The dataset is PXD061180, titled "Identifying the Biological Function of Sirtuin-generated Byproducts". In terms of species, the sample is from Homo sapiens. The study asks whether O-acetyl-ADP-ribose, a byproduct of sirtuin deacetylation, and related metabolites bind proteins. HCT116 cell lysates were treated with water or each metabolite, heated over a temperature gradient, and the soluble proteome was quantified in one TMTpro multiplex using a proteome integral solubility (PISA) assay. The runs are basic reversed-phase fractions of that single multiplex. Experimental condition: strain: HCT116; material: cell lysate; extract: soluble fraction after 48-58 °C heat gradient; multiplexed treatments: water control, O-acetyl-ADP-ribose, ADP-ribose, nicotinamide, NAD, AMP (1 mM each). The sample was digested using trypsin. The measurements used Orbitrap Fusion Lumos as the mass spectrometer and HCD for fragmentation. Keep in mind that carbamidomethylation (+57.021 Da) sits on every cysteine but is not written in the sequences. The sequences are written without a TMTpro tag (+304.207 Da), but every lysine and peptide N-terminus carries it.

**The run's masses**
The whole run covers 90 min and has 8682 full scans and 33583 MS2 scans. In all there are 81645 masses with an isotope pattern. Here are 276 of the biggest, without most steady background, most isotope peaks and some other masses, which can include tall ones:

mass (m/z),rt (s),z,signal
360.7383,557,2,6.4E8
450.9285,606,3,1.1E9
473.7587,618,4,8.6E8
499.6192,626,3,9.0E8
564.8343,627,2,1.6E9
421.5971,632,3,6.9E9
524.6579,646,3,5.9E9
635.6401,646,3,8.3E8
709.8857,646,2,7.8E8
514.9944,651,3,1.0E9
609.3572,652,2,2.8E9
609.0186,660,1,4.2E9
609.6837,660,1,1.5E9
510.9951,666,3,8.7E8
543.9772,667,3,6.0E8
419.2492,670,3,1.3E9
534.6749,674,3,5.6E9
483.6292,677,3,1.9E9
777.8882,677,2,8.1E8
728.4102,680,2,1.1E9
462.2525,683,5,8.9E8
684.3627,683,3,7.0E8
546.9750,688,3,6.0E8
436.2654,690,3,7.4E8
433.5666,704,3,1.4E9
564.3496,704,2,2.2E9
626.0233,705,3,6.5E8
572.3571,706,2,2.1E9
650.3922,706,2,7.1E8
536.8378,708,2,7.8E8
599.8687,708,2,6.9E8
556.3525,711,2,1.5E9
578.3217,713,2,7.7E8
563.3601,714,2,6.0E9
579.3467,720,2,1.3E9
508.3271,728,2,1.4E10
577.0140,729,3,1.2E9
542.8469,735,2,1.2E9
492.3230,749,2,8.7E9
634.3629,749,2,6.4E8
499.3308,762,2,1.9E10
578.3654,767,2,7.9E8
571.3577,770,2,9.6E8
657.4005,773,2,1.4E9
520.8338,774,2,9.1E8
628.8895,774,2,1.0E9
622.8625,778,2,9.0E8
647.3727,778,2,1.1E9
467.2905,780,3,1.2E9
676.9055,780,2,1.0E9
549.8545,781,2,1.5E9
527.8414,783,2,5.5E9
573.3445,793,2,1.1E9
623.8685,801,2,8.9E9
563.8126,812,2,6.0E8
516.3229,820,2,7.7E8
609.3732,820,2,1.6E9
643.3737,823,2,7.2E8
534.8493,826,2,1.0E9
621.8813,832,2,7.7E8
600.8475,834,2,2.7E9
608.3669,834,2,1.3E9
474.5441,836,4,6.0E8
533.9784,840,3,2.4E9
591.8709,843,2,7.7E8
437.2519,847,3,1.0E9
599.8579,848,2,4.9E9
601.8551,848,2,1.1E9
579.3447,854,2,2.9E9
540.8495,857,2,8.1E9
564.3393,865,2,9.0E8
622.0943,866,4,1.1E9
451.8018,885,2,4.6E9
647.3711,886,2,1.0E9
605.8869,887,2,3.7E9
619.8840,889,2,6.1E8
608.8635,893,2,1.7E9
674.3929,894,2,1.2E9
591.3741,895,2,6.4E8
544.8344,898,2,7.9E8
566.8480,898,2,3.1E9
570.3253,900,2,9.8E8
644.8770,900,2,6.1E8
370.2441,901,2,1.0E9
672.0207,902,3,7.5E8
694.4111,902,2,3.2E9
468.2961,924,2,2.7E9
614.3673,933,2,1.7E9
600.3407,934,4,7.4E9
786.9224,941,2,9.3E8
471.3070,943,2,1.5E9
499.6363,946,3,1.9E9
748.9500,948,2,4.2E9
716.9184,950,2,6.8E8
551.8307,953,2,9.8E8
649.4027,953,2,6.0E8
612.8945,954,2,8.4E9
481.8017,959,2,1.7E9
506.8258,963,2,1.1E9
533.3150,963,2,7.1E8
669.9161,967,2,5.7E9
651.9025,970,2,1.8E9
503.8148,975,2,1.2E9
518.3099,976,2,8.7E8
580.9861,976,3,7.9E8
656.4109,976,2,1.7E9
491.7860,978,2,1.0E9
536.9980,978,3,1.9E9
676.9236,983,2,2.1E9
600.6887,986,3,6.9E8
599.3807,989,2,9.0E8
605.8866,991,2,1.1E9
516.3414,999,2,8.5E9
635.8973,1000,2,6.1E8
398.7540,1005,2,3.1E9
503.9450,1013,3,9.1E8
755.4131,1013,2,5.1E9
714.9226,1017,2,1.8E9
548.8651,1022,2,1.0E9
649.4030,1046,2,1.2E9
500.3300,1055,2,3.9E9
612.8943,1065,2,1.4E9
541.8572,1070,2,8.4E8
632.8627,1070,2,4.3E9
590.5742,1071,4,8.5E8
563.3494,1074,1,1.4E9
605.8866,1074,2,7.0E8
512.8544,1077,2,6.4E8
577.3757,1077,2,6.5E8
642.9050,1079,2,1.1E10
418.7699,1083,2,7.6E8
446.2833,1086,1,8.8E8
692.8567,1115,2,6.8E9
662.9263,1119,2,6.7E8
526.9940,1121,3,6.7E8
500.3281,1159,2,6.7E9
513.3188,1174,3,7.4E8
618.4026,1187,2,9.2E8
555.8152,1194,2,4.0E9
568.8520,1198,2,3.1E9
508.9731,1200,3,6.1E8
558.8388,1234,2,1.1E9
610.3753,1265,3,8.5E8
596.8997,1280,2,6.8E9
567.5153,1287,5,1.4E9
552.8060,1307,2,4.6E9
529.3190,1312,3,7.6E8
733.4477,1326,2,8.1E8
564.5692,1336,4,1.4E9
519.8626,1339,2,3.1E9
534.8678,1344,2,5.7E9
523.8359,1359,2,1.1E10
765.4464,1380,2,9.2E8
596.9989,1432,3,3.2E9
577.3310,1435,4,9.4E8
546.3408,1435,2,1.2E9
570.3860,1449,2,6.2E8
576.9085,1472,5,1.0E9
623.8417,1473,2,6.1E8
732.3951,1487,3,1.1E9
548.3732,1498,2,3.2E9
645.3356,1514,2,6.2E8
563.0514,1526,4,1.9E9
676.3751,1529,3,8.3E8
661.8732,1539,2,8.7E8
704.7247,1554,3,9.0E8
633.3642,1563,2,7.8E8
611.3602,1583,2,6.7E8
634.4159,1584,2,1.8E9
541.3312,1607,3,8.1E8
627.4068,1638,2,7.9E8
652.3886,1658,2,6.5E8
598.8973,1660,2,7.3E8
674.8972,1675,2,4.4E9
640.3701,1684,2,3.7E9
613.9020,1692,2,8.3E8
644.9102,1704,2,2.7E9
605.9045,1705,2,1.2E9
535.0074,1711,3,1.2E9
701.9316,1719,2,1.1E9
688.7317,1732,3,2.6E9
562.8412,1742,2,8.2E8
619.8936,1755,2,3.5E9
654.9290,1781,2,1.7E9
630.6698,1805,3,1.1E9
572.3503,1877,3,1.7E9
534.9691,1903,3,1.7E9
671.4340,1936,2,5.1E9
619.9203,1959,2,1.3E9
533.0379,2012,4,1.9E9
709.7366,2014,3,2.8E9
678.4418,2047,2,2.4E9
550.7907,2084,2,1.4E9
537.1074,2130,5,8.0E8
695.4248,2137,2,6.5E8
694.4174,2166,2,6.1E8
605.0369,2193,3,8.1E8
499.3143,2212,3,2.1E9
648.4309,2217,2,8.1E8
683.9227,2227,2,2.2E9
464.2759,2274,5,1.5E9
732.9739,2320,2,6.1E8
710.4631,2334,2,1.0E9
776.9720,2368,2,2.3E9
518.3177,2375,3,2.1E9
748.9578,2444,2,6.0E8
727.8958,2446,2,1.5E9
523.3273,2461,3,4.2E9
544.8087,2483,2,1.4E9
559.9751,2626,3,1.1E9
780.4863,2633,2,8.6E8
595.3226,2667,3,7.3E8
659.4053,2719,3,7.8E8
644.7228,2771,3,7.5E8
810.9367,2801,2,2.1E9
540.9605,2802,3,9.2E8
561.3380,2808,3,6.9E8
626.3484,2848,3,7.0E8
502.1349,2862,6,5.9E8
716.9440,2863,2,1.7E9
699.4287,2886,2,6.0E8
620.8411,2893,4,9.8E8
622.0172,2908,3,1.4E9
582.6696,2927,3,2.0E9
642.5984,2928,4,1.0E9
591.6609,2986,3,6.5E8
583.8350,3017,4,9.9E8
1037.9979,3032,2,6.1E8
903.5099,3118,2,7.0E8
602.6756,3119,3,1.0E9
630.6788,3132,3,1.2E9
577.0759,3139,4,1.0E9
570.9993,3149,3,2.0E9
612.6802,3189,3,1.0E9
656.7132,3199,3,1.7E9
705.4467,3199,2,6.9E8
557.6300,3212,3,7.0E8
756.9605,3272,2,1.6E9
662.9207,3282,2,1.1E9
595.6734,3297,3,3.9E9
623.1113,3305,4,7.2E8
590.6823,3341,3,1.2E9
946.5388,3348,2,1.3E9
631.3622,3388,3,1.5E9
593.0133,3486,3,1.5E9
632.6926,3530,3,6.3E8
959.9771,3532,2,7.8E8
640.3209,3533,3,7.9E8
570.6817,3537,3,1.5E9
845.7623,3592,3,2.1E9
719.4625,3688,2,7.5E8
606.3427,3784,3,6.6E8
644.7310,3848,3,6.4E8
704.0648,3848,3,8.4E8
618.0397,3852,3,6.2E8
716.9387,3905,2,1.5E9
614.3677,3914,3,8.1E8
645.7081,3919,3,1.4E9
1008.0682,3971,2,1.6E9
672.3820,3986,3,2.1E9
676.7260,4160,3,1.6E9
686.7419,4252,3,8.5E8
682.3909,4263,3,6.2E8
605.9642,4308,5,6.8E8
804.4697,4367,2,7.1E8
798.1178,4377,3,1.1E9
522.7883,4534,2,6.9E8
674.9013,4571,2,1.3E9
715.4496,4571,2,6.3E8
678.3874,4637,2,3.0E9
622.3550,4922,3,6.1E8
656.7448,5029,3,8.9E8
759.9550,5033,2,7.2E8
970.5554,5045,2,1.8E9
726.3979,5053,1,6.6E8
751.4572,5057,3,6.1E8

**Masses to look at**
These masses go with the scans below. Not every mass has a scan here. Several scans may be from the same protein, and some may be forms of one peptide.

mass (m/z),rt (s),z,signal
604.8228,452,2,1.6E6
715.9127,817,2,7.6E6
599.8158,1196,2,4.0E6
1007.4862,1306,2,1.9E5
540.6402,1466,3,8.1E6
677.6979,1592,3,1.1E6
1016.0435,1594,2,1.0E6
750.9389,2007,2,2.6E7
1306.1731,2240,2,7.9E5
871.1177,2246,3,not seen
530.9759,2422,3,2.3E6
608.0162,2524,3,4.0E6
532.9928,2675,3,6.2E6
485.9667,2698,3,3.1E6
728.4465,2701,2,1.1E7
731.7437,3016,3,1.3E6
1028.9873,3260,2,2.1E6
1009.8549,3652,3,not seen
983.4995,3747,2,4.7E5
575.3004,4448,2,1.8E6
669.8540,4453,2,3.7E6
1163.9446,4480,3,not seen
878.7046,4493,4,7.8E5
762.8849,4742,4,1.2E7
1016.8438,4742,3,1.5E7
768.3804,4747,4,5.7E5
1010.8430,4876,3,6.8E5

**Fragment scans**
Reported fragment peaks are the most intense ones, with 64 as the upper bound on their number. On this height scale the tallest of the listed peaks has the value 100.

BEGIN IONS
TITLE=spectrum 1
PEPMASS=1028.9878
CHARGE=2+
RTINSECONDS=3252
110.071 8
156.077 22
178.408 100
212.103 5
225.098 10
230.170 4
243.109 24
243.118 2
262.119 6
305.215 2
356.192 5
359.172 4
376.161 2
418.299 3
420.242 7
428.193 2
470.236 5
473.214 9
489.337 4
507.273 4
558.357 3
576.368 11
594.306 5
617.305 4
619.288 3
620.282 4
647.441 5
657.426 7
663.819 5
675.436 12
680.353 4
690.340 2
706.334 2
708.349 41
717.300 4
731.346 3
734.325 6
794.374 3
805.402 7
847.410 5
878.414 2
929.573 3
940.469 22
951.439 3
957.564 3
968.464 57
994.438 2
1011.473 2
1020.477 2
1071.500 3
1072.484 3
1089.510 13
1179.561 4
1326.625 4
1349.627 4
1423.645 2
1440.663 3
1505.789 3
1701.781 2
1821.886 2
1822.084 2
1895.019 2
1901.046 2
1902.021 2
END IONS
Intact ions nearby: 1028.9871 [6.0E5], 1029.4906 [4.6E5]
Candidate: DSSNPYPNFNFNISH
Confidence in the match: 0.99
Fragment annotation:
| m/z | ion |
|---|---|
| 110.071 | H immonium |
| 156.077 | y1 |
| 212.103 | int. NP |
| 225.098 | y2-H2O |
| 243.109 | y2 |
| 262.119 | int. NF |
| 305.215 | whole tag |
| 356.192 | y3 |
| 359.172 | int. PNF |
| 376.161 | int. NFN |
| 420.242 | b1 |
| 470.236 | y4 |
| 473.214 | int. PNFN |
| 507.273 | b2 |
| 594.306 | b3 |
| 617.305 | y5 |
| 619.288 | int. PYPNF |
| 620.282 | int. PNFNF |
| 680.353 | a4 |
| 690.340 | b4-H2O |
| 708.349 | b4 |
| 731.346 | y6 |
| 734.325 | int. PNFNFN |
| 805.402 | b5 |
| 878.414 | y7 |
| 940.469 | a6 |
| 951.439 | b6-NH3 |
| 968.464 | b6 |
| 1020.477 | precursor-NH3 2+ |
| 1071.500 | y9-H2O |
| 1072.484 | y9-NH3 |
| 1089.510 | y9 |
| 1179.561 | b8 |
| 1326.625 | b9 |
| 1349.627 | y11 |
| 1423.645 | b10-NH3 |
| 1440.663 | b10 |
| 1701.781 | b12 |

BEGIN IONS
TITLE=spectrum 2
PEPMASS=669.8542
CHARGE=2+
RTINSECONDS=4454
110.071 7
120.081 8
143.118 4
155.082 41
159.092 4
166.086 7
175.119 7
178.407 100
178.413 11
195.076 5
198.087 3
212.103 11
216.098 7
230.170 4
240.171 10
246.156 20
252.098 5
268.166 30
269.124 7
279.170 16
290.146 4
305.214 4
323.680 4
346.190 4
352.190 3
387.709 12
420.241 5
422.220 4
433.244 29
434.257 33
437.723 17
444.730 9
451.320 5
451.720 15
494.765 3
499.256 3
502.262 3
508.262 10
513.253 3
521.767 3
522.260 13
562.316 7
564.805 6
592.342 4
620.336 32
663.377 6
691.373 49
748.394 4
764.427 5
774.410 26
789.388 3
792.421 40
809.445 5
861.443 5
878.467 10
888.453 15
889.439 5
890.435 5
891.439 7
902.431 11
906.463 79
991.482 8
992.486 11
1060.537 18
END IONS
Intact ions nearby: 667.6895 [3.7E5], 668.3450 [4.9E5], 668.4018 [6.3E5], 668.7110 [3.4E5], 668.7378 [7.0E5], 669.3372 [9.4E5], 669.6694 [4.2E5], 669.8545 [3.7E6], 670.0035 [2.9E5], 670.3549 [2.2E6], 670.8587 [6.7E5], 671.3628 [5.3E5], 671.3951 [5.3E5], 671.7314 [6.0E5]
Candidate: EWATNPGLF
Confidence in the match: 0.99
Fragment annotation:
| m/z | ion |
|---|---|
| 120.081 | F immonium |
| 155.082 | int. PG |
| 159.092 | W immonium |
| 166.086 | y1 |
| 198.087 | int. TN-H2O |
| 212.103 | int. NP |
| 216.098 | int. TN |
| 268.166 | int. PGL |
| 269.124 | int. NPG |
| 279.170 | y2 |
| 305.214 | whole tag |
| 433.244 | y4 |
| 434.257 | b1 |
| 592.342 | a2 |
| 620.336 | b2 |
| 663.377 | a3 |
| 691.373 | b3 |
| 764.427 | a4 |
| 774.410 | b4-H2O |
| 792.421 | b4 |
| 878.467 | a5 |
| 888.453 | b5-H2O |
| 889.439 | b5-NH3 |
| 890.435 | b5-NH3 M+1 |
| 906.463 | b5 |
| 1060.537 | b7 |

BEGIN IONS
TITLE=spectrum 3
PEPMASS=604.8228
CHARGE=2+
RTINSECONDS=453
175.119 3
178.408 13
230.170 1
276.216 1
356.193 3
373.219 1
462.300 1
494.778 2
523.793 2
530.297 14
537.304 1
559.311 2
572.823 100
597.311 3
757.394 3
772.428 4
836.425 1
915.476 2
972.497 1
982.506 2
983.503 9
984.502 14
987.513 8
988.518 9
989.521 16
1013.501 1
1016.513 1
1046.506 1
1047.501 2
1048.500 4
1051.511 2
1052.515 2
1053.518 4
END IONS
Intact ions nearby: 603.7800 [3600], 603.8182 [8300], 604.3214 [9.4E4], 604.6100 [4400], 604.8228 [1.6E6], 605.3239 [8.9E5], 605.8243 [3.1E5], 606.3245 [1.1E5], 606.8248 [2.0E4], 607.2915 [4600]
Candidate: M[Oxidation]QQQPTR
Confidence in the match: 0.90
Fragment annotation:
| m/z | ion |
|---|---|
| 175.119 | y1 |
| 356.193 | y3-NH3 |
| 373.219 | y3 |
| 572.823 | precursor-CH4SO 2+ |
| 757.394 | y6 |
| 772.428 | b4-CH4SO |
| 836.425 | b4 |
| 915.476 | b5-H2O |
| 1016.513 | b6-H2O |

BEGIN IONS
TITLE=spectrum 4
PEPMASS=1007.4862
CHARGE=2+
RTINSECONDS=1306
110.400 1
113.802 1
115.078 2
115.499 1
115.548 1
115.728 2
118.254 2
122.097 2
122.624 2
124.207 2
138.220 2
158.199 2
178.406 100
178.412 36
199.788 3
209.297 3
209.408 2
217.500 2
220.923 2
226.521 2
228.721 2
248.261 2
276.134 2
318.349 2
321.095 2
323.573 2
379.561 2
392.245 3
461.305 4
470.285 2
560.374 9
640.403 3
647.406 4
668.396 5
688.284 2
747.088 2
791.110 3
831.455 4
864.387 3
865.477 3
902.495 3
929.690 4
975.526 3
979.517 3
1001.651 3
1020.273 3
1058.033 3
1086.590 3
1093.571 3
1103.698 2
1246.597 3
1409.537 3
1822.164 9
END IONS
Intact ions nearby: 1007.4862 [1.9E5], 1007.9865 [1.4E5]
Candidate: GVVSM[Oxidation]ANNGPNTNGSQF
Confidence in the match: 0.90
Fragment annotation:
| m/z | ion |
|---|---|
| 276.134 | y2-H2O |
| 461.305 | b2 |
| 560.374 | b3 |
| 647.406 | b4 |
| 864.387 | y8 |
| 865.477 | b6 |
| 979.517 | b7 |
| 1086.590 | b9-CH4SO |
| 1093.571 | b8 |

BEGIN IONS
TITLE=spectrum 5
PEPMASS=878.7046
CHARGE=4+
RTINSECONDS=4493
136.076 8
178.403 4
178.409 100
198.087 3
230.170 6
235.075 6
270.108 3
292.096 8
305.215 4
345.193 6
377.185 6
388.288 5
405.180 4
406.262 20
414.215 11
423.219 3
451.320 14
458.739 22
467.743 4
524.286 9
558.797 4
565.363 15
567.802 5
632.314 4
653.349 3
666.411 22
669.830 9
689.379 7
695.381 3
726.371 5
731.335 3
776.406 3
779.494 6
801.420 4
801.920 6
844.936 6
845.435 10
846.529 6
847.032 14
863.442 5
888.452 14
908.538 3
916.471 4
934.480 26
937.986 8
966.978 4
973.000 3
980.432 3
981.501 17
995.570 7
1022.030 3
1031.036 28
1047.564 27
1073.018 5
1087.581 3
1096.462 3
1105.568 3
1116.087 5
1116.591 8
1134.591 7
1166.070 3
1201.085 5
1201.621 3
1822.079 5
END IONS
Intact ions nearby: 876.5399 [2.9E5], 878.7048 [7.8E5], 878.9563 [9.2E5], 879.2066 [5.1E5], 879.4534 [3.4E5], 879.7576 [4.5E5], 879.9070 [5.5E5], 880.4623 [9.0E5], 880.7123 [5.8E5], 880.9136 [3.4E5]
Candidate: TPGESSAISM[Oxidation]GIVSVSSPDVSSVSELTNK plus a sodium ion in place of a proton (+21.982 Da), site not determined
Confidence in the match: 0.90
Fragment annotation:
| m/z | ion |
|---|---|
| 235.075 | int. SM[Oxidation] |
| 292.096 | int. SM[Oxidation]G |
| 305.215 | whole tag |
| 405.180 | int. ISM[Oxidation]G |
| 406.262 | b1 |
| 451.320 | y1 |
| 565.363 | y2 |
| 666.411 | y3 |
| 689.379 | b4 |
| 776.406 | b5 |
| 779.494 | y4 |
| 801.420 | y12 2+ |
| 801.920 | y12 2+ M+1 |
| 844.936 | y13 2+ |
| 845.435 | b6-H2O |
| 863.442 | b6 |
| 888.452 | y14 2+ |
| 908.538 | y5 |
| 916.471 | b7-H2O |
| 934.480 | b7 |
| 937.986 | y15 2+ |
| 981.501 | y16 2+ |
| 995.570 | y6 |
| 1022.030 | y17-H2O 2+ |
| 1031.036 | y17 2+ |
| 1047.564 | b8 |
| 1087.581 | y18 2+ |
| 1116.087 | y19 2+ |
| 1116.591 | b9-H2O |
| 1134.591 | b9 |

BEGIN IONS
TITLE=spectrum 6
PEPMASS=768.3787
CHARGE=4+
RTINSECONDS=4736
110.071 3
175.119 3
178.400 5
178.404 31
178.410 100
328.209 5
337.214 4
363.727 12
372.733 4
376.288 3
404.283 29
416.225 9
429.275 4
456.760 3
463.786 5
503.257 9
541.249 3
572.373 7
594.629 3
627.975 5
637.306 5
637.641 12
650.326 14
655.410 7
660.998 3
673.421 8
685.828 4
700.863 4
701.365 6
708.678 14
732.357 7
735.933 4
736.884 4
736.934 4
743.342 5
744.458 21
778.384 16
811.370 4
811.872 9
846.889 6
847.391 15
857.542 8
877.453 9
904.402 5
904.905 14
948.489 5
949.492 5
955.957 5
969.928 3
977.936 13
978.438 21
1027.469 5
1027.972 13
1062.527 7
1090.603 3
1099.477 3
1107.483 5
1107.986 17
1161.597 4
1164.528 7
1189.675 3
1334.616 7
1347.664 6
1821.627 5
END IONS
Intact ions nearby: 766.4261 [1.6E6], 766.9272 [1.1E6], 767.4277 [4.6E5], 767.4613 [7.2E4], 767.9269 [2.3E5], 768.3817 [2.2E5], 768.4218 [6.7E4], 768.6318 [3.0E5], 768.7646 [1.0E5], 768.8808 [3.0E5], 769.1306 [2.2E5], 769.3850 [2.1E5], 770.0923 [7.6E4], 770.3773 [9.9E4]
Candidate: VPATALCVFDAHDGEVNAVQFSPGSR plus a sodium ion in place of a proton (+21.982 Da), site not determined
Confidence in the match: 0.90
Fragment annotation:
| m/z | ion |
|---|---|
| 110.071 | H immonium |
| 175.119 | y1 |
| 376.288 | a1 |
| 404.283 | b1 |
| 416.225 | y4 |
| 503.257 | y5 |
| 541.249 | y15 3+ |
| 572.373 | b3 |
| 637.306 | y12-NH3 2+ |
| 650.326 | y6 |
| 655.410 | b4-H2O |
| 673.421 | b4 |
| 744.458 | b5 |
| 778.384 | y7 |
| 811.370 | y15 2+ |
| 846.889 | y16 2+ |
| 857.542 | b6 |
| 877.453 | y8 |
| 904.402 | y17 2+ |
| 948.489 | y9 |
| 949.492 | y9 M+1 |
| 977.936 | y18 2+ |
| 978.438 | y18 2+ M+1 |
| 1027.469 | y19 2+ |
| 1062.527 | y10 |
| 1107.483 | y20 2+ |
| 1161.597 | y11 |
| 1347.664 | y13 |

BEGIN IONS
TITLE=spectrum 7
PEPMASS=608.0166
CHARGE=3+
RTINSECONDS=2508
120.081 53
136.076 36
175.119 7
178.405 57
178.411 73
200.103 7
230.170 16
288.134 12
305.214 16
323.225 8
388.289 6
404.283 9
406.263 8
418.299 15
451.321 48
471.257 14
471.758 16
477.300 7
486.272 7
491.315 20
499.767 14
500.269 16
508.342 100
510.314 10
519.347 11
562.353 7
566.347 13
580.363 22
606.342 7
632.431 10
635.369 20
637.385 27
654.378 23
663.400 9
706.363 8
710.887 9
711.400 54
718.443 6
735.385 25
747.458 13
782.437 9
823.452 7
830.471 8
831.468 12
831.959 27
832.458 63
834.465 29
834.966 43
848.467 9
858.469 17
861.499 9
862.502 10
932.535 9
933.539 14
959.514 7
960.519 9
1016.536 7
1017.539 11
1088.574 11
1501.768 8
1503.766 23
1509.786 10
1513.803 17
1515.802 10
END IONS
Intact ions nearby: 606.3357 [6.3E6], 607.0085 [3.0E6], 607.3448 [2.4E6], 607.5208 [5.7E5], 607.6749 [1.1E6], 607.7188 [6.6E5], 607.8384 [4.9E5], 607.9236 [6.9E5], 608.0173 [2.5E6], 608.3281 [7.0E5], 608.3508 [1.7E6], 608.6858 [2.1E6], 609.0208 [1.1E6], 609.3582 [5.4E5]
Candidate: SVYGFTGAQVGK
Confidence in the match: 0.99
Fragment annotation:
| m/z | ion |
|---|---|
| 120.081 | F immonium |
| 136.076 | Y immonium |
| 305.214 | whole tag |
| 451.321 | y1 |
| 491.315 | b2 |
| 508.342 | y2 |
| 654.378 | b3 |
| 711.400 | b4 |
| 718.443 | y4-NH3 |
| 830.471 | a5 |
| 858.469 | b5 |
| 959.514 | b6 |
| 1016.536 | b7 |

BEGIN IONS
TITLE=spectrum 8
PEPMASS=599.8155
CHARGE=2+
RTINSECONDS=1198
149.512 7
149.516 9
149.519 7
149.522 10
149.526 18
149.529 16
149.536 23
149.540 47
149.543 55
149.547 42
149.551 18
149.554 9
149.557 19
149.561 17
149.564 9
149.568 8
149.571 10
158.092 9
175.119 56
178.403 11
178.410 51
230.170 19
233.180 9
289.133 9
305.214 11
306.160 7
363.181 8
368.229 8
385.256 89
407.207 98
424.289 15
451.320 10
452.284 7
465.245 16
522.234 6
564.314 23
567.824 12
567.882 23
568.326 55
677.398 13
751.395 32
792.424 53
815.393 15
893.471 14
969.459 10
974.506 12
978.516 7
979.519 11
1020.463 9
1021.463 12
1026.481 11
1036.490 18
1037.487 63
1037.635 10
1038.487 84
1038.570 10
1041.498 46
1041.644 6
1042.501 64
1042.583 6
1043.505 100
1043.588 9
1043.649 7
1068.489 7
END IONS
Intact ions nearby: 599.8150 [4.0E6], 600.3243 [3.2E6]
Candidate: CVLDTMR
Confidence in the match: 0.99
Fragment annotation:
| m/z | ion |
|---|---|
| 158.092 | y1-NH3 |
| 175.119 | y1 |
| 289.133 | y2-NH3 |
| 305.214 | whole tag |
| 306.160 | y2 |
| 407.207 | y3 |
| 465.245 | b1 |
| 522.234 | y4 |
| 564.314 | b2 |
| 677.398 | b3 |
| 792.424 | b4 |
| 893.471 | b5 |

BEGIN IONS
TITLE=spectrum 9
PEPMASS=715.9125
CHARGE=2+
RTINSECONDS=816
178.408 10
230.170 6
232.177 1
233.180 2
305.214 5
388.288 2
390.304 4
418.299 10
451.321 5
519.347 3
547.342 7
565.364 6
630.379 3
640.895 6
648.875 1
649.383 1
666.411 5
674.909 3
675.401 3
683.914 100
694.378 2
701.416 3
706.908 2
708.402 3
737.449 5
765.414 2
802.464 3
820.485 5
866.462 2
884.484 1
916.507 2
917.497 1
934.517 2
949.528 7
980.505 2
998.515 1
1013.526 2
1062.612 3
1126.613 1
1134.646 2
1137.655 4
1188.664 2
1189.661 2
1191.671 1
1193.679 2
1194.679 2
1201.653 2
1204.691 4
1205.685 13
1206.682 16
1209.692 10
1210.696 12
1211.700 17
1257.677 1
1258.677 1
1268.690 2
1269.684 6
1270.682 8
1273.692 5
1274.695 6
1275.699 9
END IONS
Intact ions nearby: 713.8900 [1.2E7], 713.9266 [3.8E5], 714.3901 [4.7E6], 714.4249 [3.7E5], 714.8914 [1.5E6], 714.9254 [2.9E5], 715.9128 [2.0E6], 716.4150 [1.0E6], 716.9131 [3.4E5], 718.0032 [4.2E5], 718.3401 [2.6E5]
Candidate: LEM[Oxidation]ATNK
Confidence in the match: 0.99
Fragment annotation:
| m/z | ion |
|---|---|
| 305.214 | whole tag |
| 390.304 | a1 |
| 418.299 | b1 |
| 451.321 | y1 |
| 519.347 | a2 |
| 547.342 | b2 |
| 565.364 | y2 |
| 630.379 | b3-CH4SO |
| 649.383 | y3-NH3 |
| 666.411 | y3 |
| 683.914 | precursor-CH4SO 2+ |
| 694.378 | b3 |
| 701.416 | b4-CH4SO |
| 706.908 | precursor-H2O 2+ |
| 737.449 | y4 |
| 765.414 | b4 |
| 802.464 | b5-CH4SO |
| 820.485 | y5-CH4SO |
| 866.462 | b5 |
| 884.484 | y5 |
| 916.507 | b6-CH4SO |
| 949.528 | y6-CH4SO |
| 980.505 | b6 |
| 1013.526 | y6 |

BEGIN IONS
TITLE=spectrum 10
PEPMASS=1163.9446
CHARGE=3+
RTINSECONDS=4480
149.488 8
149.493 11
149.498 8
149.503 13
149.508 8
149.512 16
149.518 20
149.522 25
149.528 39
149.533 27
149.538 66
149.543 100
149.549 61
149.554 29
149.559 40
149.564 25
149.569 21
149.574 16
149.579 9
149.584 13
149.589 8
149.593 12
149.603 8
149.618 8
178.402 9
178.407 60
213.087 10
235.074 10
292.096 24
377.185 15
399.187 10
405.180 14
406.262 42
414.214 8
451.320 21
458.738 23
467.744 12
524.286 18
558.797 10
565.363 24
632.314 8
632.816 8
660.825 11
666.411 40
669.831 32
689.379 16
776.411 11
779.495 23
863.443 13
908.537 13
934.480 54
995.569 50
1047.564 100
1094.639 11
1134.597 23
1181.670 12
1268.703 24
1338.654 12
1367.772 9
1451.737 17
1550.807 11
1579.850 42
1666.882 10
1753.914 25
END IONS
Compared with scan 5, this peptide measures about 21.98 Da lighter. The peaks in common include scan 5's b8, b9, y1, y2, y3, y4, y5 and y6.
Candidate: TPGESSAISM[Oxidation]GIVSVSSPDVSSVSELTNK
Confidence in the match: 0.99
Fragment annotation:
| m/z | ion |
|---|---|
| 213.087 | int. PD |
| 235.074 | int. SM[Oxidation] |
| 292.096 | int. SM[Oxidation]G |
| 399.187 | int. SPDV |
| 405.180 | int. ISM[Oxidation]G |
| 406.262 | b1 |
| 451.320 | y1 |
| 565.363 | y2 |
| 666.411 | y3 |
| 689.379 | b4 |
| 776.411 | b5 |
| 779.495 | y4 |
| 863.443 | b6 |
| 908.537 | y5 |
| 934.480 | b7 |
| 995.569 | y6 |
| 1047.564 | b8 |
| 1094.639 | y7 |
| 1134.597 | b9 |
| 1181.670 | y8 |
| 1268.703 | y9 |
| 1338.654 | b11 |
| 1367.772 | y10 |
| 1451.737 | b12 |
| 1550.807 | b13 |
| 1579.850 | y12 |
| 1666.882 | y13 |
| 1753.914 | y14 |

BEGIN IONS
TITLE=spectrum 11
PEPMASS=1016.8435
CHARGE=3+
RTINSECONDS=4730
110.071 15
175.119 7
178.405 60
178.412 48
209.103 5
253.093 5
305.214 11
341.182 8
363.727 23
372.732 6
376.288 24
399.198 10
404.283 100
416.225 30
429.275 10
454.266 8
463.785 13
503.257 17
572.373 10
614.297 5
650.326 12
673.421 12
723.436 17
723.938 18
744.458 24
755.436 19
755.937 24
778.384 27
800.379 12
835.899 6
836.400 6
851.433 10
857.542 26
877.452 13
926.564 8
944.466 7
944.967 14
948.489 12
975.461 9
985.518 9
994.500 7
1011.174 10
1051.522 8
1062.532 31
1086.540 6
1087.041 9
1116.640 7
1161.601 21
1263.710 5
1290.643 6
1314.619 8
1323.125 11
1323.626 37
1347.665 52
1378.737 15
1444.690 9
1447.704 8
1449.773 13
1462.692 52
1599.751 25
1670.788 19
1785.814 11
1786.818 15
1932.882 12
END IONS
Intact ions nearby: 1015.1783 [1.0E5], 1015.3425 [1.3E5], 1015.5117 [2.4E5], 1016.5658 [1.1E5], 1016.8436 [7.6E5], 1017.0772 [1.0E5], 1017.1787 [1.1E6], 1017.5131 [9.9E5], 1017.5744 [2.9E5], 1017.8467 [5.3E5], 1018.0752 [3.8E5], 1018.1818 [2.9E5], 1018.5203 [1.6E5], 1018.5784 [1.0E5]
Compared with scan 6, this peptide measures about 21.98 Da lighter. The peaks in common include scan 6's y5, y6, y7, y8, y9, y10, y11 and y13. Shifted by that mass, divided by the ion's charge: that scan's y15 2+ to 800.379, y16 2+ to 835.899.
Candidate: VPATALCVFDAHDGEVNAVQFSPGSR
Confidence in the match: 0.99
Fragment annotation:
| m/z | ion |
|---|---|
| 110.071 | H immonium |
| 175.119 | y1 |
| 209.103 | int. AH |
| 253.093 | int. HD |
| 305.214 | whole tag |
| 341.182 | int. PATA |
| 376.288 | a1 |
| 399.198 | y4-NH3 |
| 404.283 | b1 |
| 416.225 | y4 |
| 454.266 | int. PATAL |
| 503.257 | y5 |
| 572.373 | b3 |
| 614.297 | int. PATALC |
| 650.326 | y6 |
| 673.421 | b4 |
| 744.458 | b5 |
| 778.384 | y7 |
| 800.379 | y15 2+ |
| 835.899 | y16 2+ |
| 836.400 | y16 2+ M+1 |
| 851.433 | b13 2+ |
| 857.542 | b6 |
| 877.452 | y8 |
| 944.466 | b15 2+ |
| 944.967 | b15 2+ M+1 |
| 948.489 | y9 |
| 1011.174 | precursor-NH3 3+ |
| 1062.532 | y10 |
| 1086.540 | b18 2+ |
| 1087.041 | b18 2+ M+1 |
| 1116.640 | b8 |
| 1161.601 | y11 |
| 1263.710 | b9 |
| 1290.643 | y12 |
| 1314.619 | y25-NH3 2+ |
| 1323.125 | y25 2+ |
| 1347.665 | y13 |
| 1378.737 | b10 |
| 1444.690 | y14-H2O |
| 1449.773 | b11 |
| 1462.692 | y14 |
| 1599.751 | y15 |
| 1670.788 | y16 |
| 1785.814 | y17 |
| 1786.818 | y17 M+1 |
| 1932.882 | y18 |

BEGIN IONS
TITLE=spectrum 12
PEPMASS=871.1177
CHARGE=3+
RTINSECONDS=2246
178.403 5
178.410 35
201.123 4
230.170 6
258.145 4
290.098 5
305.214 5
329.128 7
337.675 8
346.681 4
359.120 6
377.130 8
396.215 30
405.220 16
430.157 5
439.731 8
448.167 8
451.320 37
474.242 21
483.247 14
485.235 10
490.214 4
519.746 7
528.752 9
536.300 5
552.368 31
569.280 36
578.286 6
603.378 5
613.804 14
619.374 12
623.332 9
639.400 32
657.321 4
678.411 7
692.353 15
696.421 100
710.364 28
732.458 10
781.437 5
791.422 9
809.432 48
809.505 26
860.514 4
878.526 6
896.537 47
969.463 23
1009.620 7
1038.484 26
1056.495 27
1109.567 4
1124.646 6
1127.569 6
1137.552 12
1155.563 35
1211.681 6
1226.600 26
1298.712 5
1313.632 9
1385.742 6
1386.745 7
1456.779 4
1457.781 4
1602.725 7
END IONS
Candidate: GSSSSVCSVASSSDISLGSTK
Confidence in the match: 0.99
Fragment annotation:
| m/z | ion |
|---|---|
| 201.123 | int. IS |
| 258.145 | int. SVA |
| 290.098 | int. SSD |
| 305.214 | whole tag |
| 377.130 | int. SSSD |
| 451.320 | y1 |
| 536.300 | b3 |
| 552.368 | y2 |
| 623.332 | b4 |
| 639.400 | y3 |
| 678.411 | y4-H2O |
| 692.353 | b5-H2O |
| 696.421 | y4 |
| 710.364 | b5 |
| 781.437 | a6 |
| 791.422 | b6-H2O |
| 809.432 | b6 |
| 809.505 | y5 |
| 878.526 | y6-H2O |
| 896.537 | y6 |
| 969.463 | b7 |
| 1009.620 | y7 |
| 1038.484 | b8-H2O |
| 1056.495 | b8 |
| 1124.646 | y8 |
| 1127.569 | a9 |
| 1137.552 | b9-H2O |
| 1155.563 | b9 |
| 1211.681 | y9 |
| 1226.600 | b10 |
| 1298.712 | y10 |
| 1313.632 | b11 |
| 1385.742 | y11 |
| 1386.745 | y11 M+1 |
| 1456.779 | y12 |
| 1457.781 | y12 M+1 |
| 1602.725 | b14 |

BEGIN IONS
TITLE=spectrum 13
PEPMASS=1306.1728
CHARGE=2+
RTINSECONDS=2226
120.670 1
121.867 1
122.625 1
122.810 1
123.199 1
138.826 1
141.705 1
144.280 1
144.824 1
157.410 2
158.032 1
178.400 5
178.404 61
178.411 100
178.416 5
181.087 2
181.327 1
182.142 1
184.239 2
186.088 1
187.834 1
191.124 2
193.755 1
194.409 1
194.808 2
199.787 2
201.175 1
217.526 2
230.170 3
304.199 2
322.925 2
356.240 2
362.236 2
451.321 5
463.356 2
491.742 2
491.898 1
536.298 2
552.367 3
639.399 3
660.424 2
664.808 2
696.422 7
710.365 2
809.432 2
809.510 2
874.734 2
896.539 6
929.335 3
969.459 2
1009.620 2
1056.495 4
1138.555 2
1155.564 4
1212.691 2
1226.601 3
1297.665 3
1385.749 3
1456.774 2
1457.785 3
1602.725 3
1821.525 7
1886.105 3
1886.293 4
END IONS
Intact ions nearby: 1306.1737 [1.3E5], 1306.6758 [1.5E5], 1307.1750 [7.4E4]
Same neutral mass as scan 12, in a different charge state and at about the same time. Recurring here: that scan's y2, y3, y4, y5, y6, y7, y11 and y12.
Candidate: GSSSSVCSVASSSDISLGSTK
Confidence in the match: 0.99
Fragment annotation:
| m/z | ion |
|---|---|
| 362.236 | b1 |
| 451.321 | y1 |
| 536.298 | b3 |
| 552.367 | y2 |
| 639.399 | y3 |
| 696.422 | y4 |
| 710.365 | b5 |
| 809.432 | b6 |
| 809.510 | y5 |
| 896.539 | y6 |
| 969.459 | b7 |
| 1009.620 | y7 |
| 1056.495 | b8 |
| 1155.564 | b9 |
| 1226.601 | b10 |
| 1297.665 | precursor-NH3 2+ |
| 1385.749 | y11 |
| 1456.774 | y12 |
| 1457.785 | y12 M+1 |
| 1602.725 | b14 |

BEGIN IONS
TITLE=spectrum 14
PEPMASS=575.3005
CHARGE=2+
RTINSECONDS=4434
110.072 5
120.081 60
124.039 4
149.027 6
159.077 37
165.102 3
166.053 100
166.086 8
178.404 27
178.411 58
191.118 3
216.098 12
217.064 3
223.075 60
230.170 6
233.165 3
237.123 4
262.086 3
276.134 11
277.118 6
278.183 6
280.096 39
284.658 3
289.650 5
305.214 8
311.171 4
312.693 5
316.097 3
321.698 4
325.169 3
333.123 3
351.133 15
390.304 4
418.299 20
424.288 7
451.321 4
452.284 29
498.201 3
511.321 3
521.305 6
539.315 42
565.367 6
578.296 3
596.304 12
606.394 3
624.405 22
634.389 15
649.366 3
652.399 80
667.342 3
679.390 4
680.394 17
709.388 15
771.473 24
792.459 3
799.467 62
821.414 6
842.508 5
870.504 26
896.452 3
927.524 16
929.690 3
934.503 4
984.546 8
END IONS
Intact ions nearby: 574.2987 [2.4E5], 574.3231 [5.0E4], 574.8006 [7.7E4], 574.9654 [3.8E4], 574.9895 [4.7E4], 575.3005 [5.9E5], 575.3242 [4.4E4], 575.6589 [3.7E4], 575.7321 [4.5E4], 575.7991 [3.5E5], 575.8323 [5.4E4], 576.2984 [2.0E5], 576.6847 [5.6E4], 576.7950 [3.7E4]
Candidate: FSLFAGGM[Oxidation]
Confidence in the match: 0.99
Fragment annotation:
| m/z | ion |
|---|---|
| 120.081 | F immonium |
| 159.077 | y2-CH4SO |
| 166.053 | y1 |
| 216.098 | y3-CH4SO |
| 223.075 | y2 |
| 262.086 | y3-H2O |
| 276.134 | int. FAG |
| 280.096 | y3 |
| 305.214 | whole tag |
| 333.123 | y4-H2O |
| 351.133 | y4 |
| 424.288 | a1 |
| 452.284 | b1 |
| 498.201 | y5 |
| 511.321 | a2 |
| 521.305 | b2-H2O |
| 539.315 | b2 |
| 624.405 | a3 |
| 634.389 | b3-H2O |
| 652.399 | b3 |
| 771.473 | a4 |
| 799.467 | b4 |
| 842.508 | a5 |
| 870.504 | b5 |
| 927.524 | b6 |
| 984.546 | b7 |

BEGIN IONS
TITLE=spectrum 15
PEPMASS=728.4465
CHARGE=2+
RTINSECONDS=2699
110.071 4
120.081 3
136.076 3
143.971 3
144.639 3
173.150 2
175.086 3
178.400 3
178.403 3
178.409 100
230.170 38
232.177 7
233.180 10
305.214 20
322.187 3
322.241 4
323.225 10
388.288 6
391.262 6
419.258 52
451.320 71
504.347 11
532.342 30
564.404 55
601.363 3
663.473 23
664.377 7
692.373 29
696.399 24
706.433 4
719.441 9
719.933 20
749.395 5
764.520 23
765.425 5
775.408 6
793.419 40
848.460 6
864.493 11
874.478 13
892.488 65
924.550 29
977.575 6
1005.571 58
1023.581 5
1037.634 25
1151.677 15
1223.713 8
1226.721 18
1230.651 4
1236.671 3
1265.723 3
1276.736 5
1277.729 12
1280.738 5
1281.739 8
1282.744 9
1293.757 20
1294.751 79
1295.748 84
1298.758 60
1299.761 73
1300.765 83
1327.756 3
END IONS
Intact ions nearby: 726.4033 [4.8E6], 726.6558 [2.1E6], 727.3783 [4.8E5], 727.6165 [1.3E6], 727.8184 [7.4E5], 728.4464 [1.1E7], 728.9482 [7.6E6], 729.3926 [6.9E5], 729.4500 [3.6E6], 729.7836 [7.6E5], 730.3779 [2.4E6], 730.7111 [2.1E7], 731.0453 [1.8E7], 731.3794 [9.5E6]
Candidate: NLCTVLK
Confidence in the match: 0.99
Fragment annotation:
| m/z | ion |
|---|---|
| 305.214 | whole tag |
| 391.262 | a1 |
| 419.258 | b1 |
| 451.320 | y1 |
| 504.347 | a2 |
| 532.342 | b2 |
| 564.404 | y2 |
| 663.473 | y3 |
| 664.377 | a3 |
| 692.373 | b3 |
| 719.441 | precursor-H2O 2+ |
| 719.933 | precursor-NH3 2+ |
| 764.520 | y4 |
| 765.425 | a4 |
| 775.408 | b4-H2O |
| 793.419 | b4 |
| 864.493 | a5 |
| 874.478 | b5-H2O |
| 892.488 | b5 |
| 924.550 | y5 |
| 977.575 | a6 |
| 1005.571 | b6 |
| 1037.634 | y6 |

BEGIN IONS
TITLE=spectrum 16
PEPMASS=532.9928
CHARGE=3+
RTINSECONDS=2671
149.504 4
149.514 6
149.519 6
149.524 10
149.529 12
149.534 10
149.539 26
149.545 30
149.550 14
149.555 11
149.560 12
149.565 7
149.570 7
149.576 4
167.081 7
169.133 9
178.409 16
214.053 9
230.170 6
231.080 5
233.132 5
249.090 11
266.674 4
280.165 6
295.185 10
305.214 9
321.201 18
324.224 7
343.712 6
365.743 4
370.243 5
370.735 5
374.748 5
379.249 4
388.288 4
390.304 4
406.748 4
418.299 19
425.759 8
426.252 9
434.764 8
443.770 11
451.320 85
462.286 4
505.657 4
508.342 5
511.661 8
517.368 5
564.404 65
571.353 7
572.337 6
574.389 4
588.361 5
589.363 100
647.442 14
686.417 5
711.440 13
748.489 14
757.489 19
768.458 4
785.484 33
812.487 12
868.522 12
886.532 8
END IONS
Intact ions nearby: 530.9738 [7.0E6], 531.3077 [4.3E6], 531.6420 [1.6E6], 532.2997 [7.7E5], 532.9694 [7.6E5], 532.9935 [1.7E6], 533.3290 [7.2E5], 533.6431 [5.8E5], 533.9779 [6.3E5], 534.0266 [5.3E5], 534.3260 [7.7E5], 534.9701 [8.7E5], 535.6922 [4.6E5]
Candidate: LNGPVTM[Oxidation]LK
Confidence in the match: 0.99
Fragment annotation:
| m/z | ion |
|---|---|
| 231.080 | int. TM[Oxidation]-H2O |
| 249.090 | int. TM[Oxidation] |
| 305.214 | whole tag |
| 374.748 | y4-CH4SO 2+ |
| 390.304 | a1 |
| 406.748 | y4 2+ |
| 418.299 | b1 |
| 451.320 | y1 |
| 511.661 | precursor-CH4SO 3+ |
| 564.404 | y2 |
| 571.353 | b3-H2O |
| 572.337 | b3-NH3 |
| 589.363 | b3 |
| 647.442 | y3-CH4SO |
| 686.417 | b4 |
| 711.440 | y3 |
| 748.489 | y4-CH4SO |
| 757.489 | a5 |
| 768.458 | b5-NH3 |
| 785.484 | b5 |
| 812.487 | y4 |
| 868.522 | b6-H2O |
| 886.532 | b6 |

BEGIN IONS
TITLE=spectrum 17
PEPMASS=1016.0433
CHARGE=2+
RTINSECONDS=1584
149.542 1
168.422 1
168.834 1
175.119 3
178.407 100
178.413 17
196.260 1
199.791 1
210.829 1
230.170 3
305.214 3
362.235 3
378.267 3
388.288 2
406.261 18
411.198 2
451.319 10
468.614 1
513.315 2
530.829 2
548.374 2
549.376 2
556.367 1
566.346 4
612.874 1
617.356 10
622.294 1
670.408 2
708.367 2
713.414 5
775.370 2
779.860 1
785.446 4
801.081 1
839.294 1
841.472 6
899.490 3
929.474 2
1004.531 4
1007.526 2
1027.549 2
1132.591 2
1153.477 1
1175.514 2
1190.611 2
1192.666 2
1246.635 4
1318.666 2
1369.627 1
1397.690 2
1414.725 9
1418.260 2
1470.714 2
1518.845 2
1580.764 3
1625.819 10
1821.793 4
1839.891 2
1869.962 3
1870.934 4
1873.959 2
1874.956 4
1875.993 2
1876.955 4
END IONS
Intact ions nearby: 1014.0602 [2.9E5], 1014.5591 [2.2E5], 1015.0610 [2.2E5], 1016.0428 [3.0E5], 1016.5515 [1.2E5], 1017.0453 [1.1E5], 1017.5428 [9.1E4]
Candidate: TPNPANQYQFDK
Confidence in the match: 0.99
Fragment annotation:
| m/z | ion |
|---|---|
| 305.214 | whole tag |
| 378.267 | a1 |
| 406.261 | b1 |
| 411.198 | int. PANQ |
| 451.319 | y1 |
| 566.346 | y2 |
| 617.356 | b3 |
| 622.294 | int. PNPANQ |
| 713.414 | y3 |
| 785.446 | b5 |
| 841.472 | y4 |
| 899.490 | b6 |
| 1004.531 | y5 |
| 1007.526 | precursor-NH3 2+ |
| 1027.549 | b7 |
| 1132.591 | y6 |
| 1190.611 | b8 |
| 1246.635 | y7 |
| 1318.666 | b9 |
| 1397.690 | y9-NH3 |
| 1414.725 | y9 |
| 1580.764 | b11 |
| 1625.819 | y11 |

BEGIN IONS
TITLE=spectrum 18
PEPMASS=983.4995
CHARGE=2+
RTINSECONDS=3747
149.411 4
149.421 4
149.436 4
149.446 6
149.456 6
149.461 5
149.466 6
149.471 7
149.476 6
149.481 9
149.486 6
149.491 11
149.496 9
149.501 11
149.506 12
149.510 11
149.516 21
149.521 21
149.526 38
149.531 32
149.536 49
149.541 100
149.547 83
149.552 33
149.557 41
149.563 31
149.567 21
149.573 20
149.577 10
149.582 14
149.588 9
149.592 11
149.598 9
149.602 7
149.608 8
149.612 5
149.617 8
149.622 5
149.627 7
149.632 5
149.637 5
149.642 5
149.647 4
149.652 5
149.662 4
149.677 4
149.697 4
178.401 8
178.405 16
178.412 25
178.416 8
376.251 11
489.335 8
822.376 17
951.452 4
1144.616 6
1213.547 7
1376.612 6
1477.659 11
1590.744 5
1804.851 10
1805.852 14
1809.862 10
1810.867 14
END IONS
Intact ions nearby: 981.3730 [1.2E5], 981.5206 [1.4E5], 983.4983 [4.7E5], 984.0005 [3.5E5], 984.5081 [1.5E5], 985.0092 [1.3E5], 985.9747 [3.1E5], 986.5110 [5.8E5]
Candidate: AITYYLDVSAECTR
Confidence in the match: 0.90
Fragment annotation:
| m/z | ion |
|---|---|
| 376.251 | b1 |
| 489.335 | b2 |
| 822.376 | y7 |
| 1144.616 | b7 |
| 1213.547 | y10 |
| 1376.612 | y11 |
| 1477.659 | y12 |
| 1590.744 | y13 |

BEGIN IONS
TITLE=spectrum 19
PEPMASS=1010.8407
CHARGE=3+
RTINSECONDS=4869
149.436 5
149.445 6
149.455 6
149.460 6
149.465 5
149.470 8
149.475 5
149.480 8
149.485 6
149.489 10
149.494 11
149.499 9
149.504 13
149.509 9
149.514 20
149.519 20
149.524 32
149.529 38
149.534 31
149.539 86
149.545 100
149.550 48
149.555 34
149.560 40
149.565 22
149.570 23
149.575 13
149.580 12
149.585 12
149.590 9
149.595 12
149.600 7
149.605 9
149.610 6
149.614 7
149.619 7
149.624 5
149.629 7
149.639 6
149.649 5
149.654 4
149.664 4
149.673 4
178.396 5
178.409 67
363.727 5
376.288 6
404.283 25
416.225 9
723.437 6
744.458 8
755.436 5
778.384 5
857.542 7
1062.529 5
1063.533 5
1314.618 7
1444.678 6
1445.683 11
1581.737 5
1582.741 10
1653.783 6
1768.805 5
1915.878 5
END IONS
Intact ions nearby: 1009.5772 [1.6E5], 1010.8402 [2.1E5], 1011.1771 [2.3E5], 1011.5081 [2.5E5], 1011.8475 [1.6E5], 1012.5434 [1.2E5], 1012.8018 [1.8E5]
Candidate: VPATALCVFDAHD[Dehydrated]GEVNAVQFSPGSR
Confidence in the match: 0.25
Other possibilities: VPATALCVFDAHDGE[Dehydrated]VNAVQFSPGSR (confidence 0.15); other (confidence 0.60)
The site of the modification is ambiguous.
Fragment annotation, taking the likeliest candidate:
| m/z | ion |
|---|---|
| 376.288 | a1 |
| 404.283 | b1 |
| 416.225 | y4 |
| 744.458 | b5 |
| 778.384 | y7 |
| 857.542 | b6 |
| 1062.529 | y10 |
| 1063.533 | y10 M+1 |
| 1444.678 | y14 |
| 1445.683 | y14 M+1 |
| 1581.737 | y15 |

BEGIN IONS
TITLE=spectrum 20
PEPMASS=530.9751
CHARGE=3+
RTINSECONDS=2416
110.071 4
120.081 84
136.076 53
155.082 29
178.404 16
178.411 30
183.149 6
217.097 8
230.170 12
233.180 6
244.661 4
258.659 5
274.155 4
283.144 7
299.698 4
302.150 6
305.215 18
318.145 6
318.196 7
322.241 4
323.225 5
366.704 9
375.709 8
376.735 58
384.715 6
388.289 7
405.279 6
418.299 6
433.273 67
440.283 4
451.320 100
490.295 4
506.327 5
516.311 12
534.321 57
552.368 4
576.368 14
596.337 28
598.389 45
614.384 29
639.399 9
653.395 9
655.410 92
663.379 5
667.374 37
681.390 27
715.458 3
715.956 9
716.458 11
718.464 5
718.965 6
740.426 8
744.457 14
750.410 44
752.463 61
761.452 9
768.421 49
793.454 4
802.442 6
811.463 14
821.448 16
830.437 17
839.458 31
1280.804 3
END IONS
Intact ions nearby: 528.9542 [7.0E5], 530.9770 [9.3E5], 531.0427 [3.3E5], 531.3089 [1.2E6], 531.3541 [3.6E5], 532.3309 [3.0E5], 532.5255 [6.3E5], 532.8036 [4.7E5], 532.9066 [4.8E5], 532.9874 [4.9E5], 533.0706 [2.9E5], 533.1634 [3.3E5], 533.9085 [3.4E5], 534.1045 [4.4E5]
Candidate: QTFSAPGFK
Confidence in the match: 0.99
Fragment annotation:
| m/z | ion |
|---|---|
| 120.081 | F immonium |
| 155.082 | int. PG |
| 299.698 | y2 2+ |
| 302.150 | int. PGF |
| 305.215 | whole tag |
| 376.735 | y4 2+ |
| 405.279 | a1 |
| 433.273 | b1 |
| 451.320 | y1 |
| 506.327 | a2 |
| 516.311 | b2-H2O |
| 534.321 | b2 |
| 598.389 | y2 |
| 653.395 | a3 |
| 655.410 | y3 |
| 663.379 | b3-H2O |
| 681.390 | b3 |
| 740.426 | a4 |
| 750.410 | b4-H2O |
| 752.463 | y4 |
| 768.421 | b4 |
| 811.463 | a5 |
| 821.448 | b5-H2O |
| 839.458 | b5 |

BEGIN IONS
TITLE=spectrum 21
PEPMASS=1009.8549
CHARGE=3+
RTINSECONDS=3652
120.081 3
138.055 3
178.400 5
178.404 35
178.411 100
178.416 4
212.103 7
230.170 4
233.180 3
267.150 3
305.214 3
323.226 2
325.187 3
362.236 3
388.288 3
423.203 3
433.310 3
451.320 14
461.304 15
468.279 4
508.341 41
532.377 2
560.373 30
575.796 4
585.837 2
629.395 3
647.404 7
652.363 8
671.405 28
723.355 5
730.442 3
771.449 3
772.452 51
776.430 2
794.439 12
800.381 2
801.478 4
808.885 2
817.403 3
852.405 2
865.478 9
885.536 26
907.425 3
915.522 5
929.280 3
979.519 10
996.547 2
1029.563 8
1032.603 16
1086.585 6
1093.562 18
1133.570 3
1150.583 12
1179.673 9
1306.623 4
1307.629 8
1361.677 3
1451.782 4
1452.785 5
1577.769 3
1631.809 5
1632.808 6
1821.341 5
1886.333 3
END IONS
Against scan 4, the neutral mass is about 1013.59 Da heavier. Recurring here: scan 4's b2, b3, b4, b6, b7 and b8.
Candidate: GVVSM[Oxidation]ANNGPNTNGSQFFITYGK
Confidence in the match: 0.99
Fragment annotation:
| m/z | ion |
|---|---|
| 120.081 | F immonium |
| 212.103 | int. PN |
| 305.214 | whole tag |
| 362.236 | b1 |
| 423.203 | int. QFF |
| 433.310 | a2 |
| 451.320 | y1 |
| 461.304 | b2 |
| 508.341 | y2 |
| 532.377 | a3 |
| 560.373 | b3 |
| 629.395 | b4-H2O |
| 647.404 | b4 |
| 671.405 | y3 |
| 730.442 | b5-CH4SO |
| 772.452 | y4 |
| 776.430 | b5-H2O |
| 794.439 | b5 |
| 801.478 | b6-CH4SO |
| 865.478 | b6 |
| 885.536 | y5 |
| 915.522 | b7-CH4SO |
| 979.519 | b7 |
| 1029.563 | b8-CH4SO |
| 1032.603 | y6 |
| 1086.585 | b9-CH4SO |
| 1093.562 | b8 |
| 1150.583 | b9 |
| 1179.673 | y7 |
| 1361.677 | b11 |
| 1451.782 | y10 |
| 1452.785 | y10 M+1 |

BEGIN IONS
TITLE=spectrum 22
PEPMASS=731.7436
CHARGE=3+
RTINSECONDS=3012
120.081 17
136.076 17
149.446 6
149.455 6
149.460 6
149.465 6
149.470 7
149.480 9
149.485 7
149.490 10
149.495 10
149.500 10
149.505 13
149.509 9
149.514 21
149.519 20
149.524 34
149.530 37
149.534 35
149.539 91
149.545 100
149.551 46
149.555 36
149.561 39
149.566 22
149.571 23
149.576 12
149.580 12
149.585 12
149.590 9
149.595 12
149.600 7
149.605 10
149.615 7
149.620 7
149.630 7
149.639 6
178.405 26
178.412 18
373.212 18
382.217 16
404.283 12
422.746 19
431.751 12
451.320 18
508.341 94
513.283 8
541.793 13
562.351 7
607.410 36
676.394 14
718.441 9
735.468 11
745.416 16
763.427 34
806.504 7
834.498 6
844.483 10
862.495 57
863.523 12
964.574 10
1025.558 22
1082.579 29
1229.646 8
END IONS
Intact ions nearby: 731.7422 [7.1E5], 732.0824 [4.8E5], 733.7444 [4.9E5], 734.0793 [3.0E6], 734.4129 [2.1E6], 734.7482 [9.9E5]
Relative to scan 7, this peptide measures about 371.18 Da heavier. Shared peaks include that scan's y1 and y2. Moved by the same mass: scan 7's b2 to 862.495 (b6 here), b3 to 1025.558 (b7 here), b4 to 1082.579 (b8 here), b5 to 1229.646 (b9 here).
Candidate: VSANSVYGFTGAQVGK
Confidence in the match: 0.99
Fragment annotation:
| m/z | ion |
|---|---|
| 120.081 | F immonium |
| 136.076 | Y immonium |
| 404.283 | b1 |
| 451.320 | y1 |
| 508.341 | y2 |
| 562.351 | b3 |
| 607.410 | y3 |
| 676.394 | b4 |
| 718.441 | y4-NH3 |
| 735.468 | y4 |
| 745.416 | b5-H2O |
| 763.427 | b5 |
| 806.504 | y5 |
| 834.498 | a6 |
| 844.483 | b6-H2O |
| 862.495 | b6 |
| 863.523 | y6 |
| 964.574 | y7 |
| 1025.558 | b7 |
| 1082.579 | b8 |
| 1229.646 | b9 |

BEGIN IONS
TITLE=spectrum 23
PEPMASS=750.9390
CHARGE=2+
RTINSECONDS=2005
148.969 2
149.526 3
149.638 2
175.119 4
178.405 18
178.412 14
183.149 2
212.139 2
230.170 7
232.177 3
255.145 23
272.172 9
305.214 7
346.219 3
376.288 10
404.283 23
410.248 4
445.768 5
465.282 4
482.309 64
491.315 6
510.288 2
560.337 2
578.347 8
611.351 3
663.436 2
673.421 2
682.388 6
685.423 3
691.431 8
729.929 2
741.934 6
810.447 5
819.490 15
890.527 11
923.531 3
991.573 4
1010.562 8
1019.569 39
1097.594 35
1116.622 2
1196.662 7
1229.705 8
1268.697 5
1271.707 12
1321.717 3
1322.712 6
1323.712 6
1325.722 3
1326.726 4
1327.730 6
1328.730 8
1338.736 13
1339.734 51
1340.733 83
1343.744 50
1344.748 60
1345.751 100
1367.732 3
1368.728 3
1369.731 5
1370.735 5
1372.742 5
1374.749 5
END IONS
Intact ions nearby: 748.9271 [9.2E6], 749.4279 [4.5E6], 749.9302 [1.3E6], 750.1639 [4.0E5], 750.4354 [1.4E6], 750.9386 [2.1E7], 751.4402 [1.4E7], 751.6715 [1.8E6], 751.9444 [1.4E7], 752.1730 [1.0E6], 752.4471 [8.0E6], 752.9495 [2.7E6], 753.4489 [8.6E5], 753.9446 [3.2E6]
Candidate: VSSLQAEPLPR
Confidence in the match: 0.99
Fragment annotation:
| m/z | ion |
|---|---|
| 175.119 | y1 |
| 255.145 | y2-NH3 |
| 272.172 | y2 |
| 305.214 | whole tag |
| 376.288 | a1 |
| 404.283 | b1 |
| 465.282 | y4-NH3 |
| 482.309 | y4 |
| 491.315 | b2 |
| 560.337 | b3-H2O |
| 578.347 | b3 |
| 611.351 | y5 |
| 663.436 | a4 |
| 673.421 | b4-H2O |
| 682.388 | y6 |
| 691.431 | b4 |
| 741.934 | precursor-H2O 2+ |
| 810.447 | y7 |
| 819.490 | b5 |
| 890.527 | b6 |
| 923.531 | y8 |
| 991.573 | a7 |
| 1010.562 | y9 |
| 1019.569 | b7 |
| 1097.594 | y10 |
| 1116.622 | b8 |
| 1229.705 | b9 |

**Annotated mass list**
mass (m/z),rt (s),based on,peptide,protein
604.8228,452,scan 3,M[Oxidation]QQQPTR,ABCF3
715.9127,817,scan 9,LEM[Oxidation]ATNK,SWAP70
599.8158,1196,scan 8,CVLDTMR,HECTD1
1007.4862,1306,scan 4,GVVSM[Oxidation]ANNGPNTNGSQF,PPIL3
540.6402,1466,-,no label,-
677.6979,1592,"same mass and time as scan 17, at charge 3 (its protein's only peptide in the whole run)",TPNPANQYQFDK,THOC5 (rests on one peptide)
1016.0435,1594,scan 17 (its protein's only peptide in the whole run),TPNPANQYQFDK,THOC5 (rests on one peptide)
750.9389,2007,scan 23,VSSLQAEPLPR,RAB3GAP2
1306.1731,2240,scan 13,GSSSSVCSVASSSDISLGSTK,HECTD1
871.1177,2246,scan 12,GSSSSVCSVASSSDISLGSTK,HECTD1
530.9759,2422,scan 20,QTFSAPGFK,ATG16L1
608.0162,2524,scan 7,SVYGFTGAQVGK,POLD1
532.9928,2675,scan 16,LNGPVTM[Oxidation]LK,GALNT1
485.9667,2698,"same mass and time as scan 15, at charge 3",NLCTVLK,SWAP70
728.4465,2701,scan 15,NLCTVLK,SWAP70
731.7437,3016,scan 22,VSANSVYGFTGAQVGK,POLD1
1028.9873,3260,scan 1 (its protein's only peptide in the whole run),DSSNPYPNFNFNISH,AASDHPPT (rests on one peptide)
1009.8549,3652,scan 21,GVVSM[Oxidation]ANNGPNTNGSQFFITYGK,PPIL3
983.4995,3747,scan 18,AITYYLDVSAECTR,HECTD1
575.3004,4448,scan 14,FSLFAGGM[Oxidation],TMED9
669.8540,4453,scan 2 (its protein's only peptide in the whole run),EWATNPGLF,NAB2 (rests on one peptide)
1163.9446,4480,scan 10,TPGESSAISM[Oxidation]GIVSVSSPDVSSVSELTNK,HECTD1
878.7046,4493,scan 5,TPGESSAISM[Oxidation]GIVSVSSPDVSSVSELTNK with a sodium ion in place of a proton (+21.982 Da) (unlocalised),HECTD1
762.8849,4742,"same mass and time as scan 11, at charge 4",VPATALCVFDAHDGEVNAVQFSPGSR,ATG16L1
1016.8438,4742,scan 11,VPATALCVFDAHDGEVNAVQFSPGSR,ATG16L1
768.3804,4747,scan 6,"VPATALCVFDAHDGEVNAVQFSPGSR and a sodium ion in place of a proton (+21.982 Da), position not fixed by the fragments",ATG16L1
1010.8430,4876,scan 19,VPATALCVFDAHD[Dehydrated]GEVNAVQFSPGSR (only a guess),"ATG16L1, if the peptide is right"

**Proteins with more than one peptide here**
- Scans 4 and 21: 2 peptides of Peptidyl-prolyl cis-trans isomerase-like 3 (PPIL3, Q9H2H8). These scans cover residues 85-107 of its 161 residues.
- Scans 5, 8, 10, 12, 13 and 18: 4 peptides of E3 ubiquitin-protein ligase HECTD1 (HECTD1, Q9ULT8). These scans cover residues 77-90, 316-322, 1383-1403 and 1472-1500 of its 2610 residues.
- Scans 6, 11 and 20: 2 peptides of Autophagy-related protein 16-1 (ATG16L1, Q676U5). These scans cover residues 310-335 and 524-532 of its 607 residues. Scan 19 may belong here too.
- Scans 7 and 22: 2 peptides of DNA polymerase delta catalytic subunit (POLD1, P28340). These scans cover residues 695-710 of its 1107 residues.
- Scans 9 and 15: 2 peptides of Switch-associated protein 70 (SWAP70, Q9UH65). These scans cover residues 38-44 and 524-530 of its 585 residues.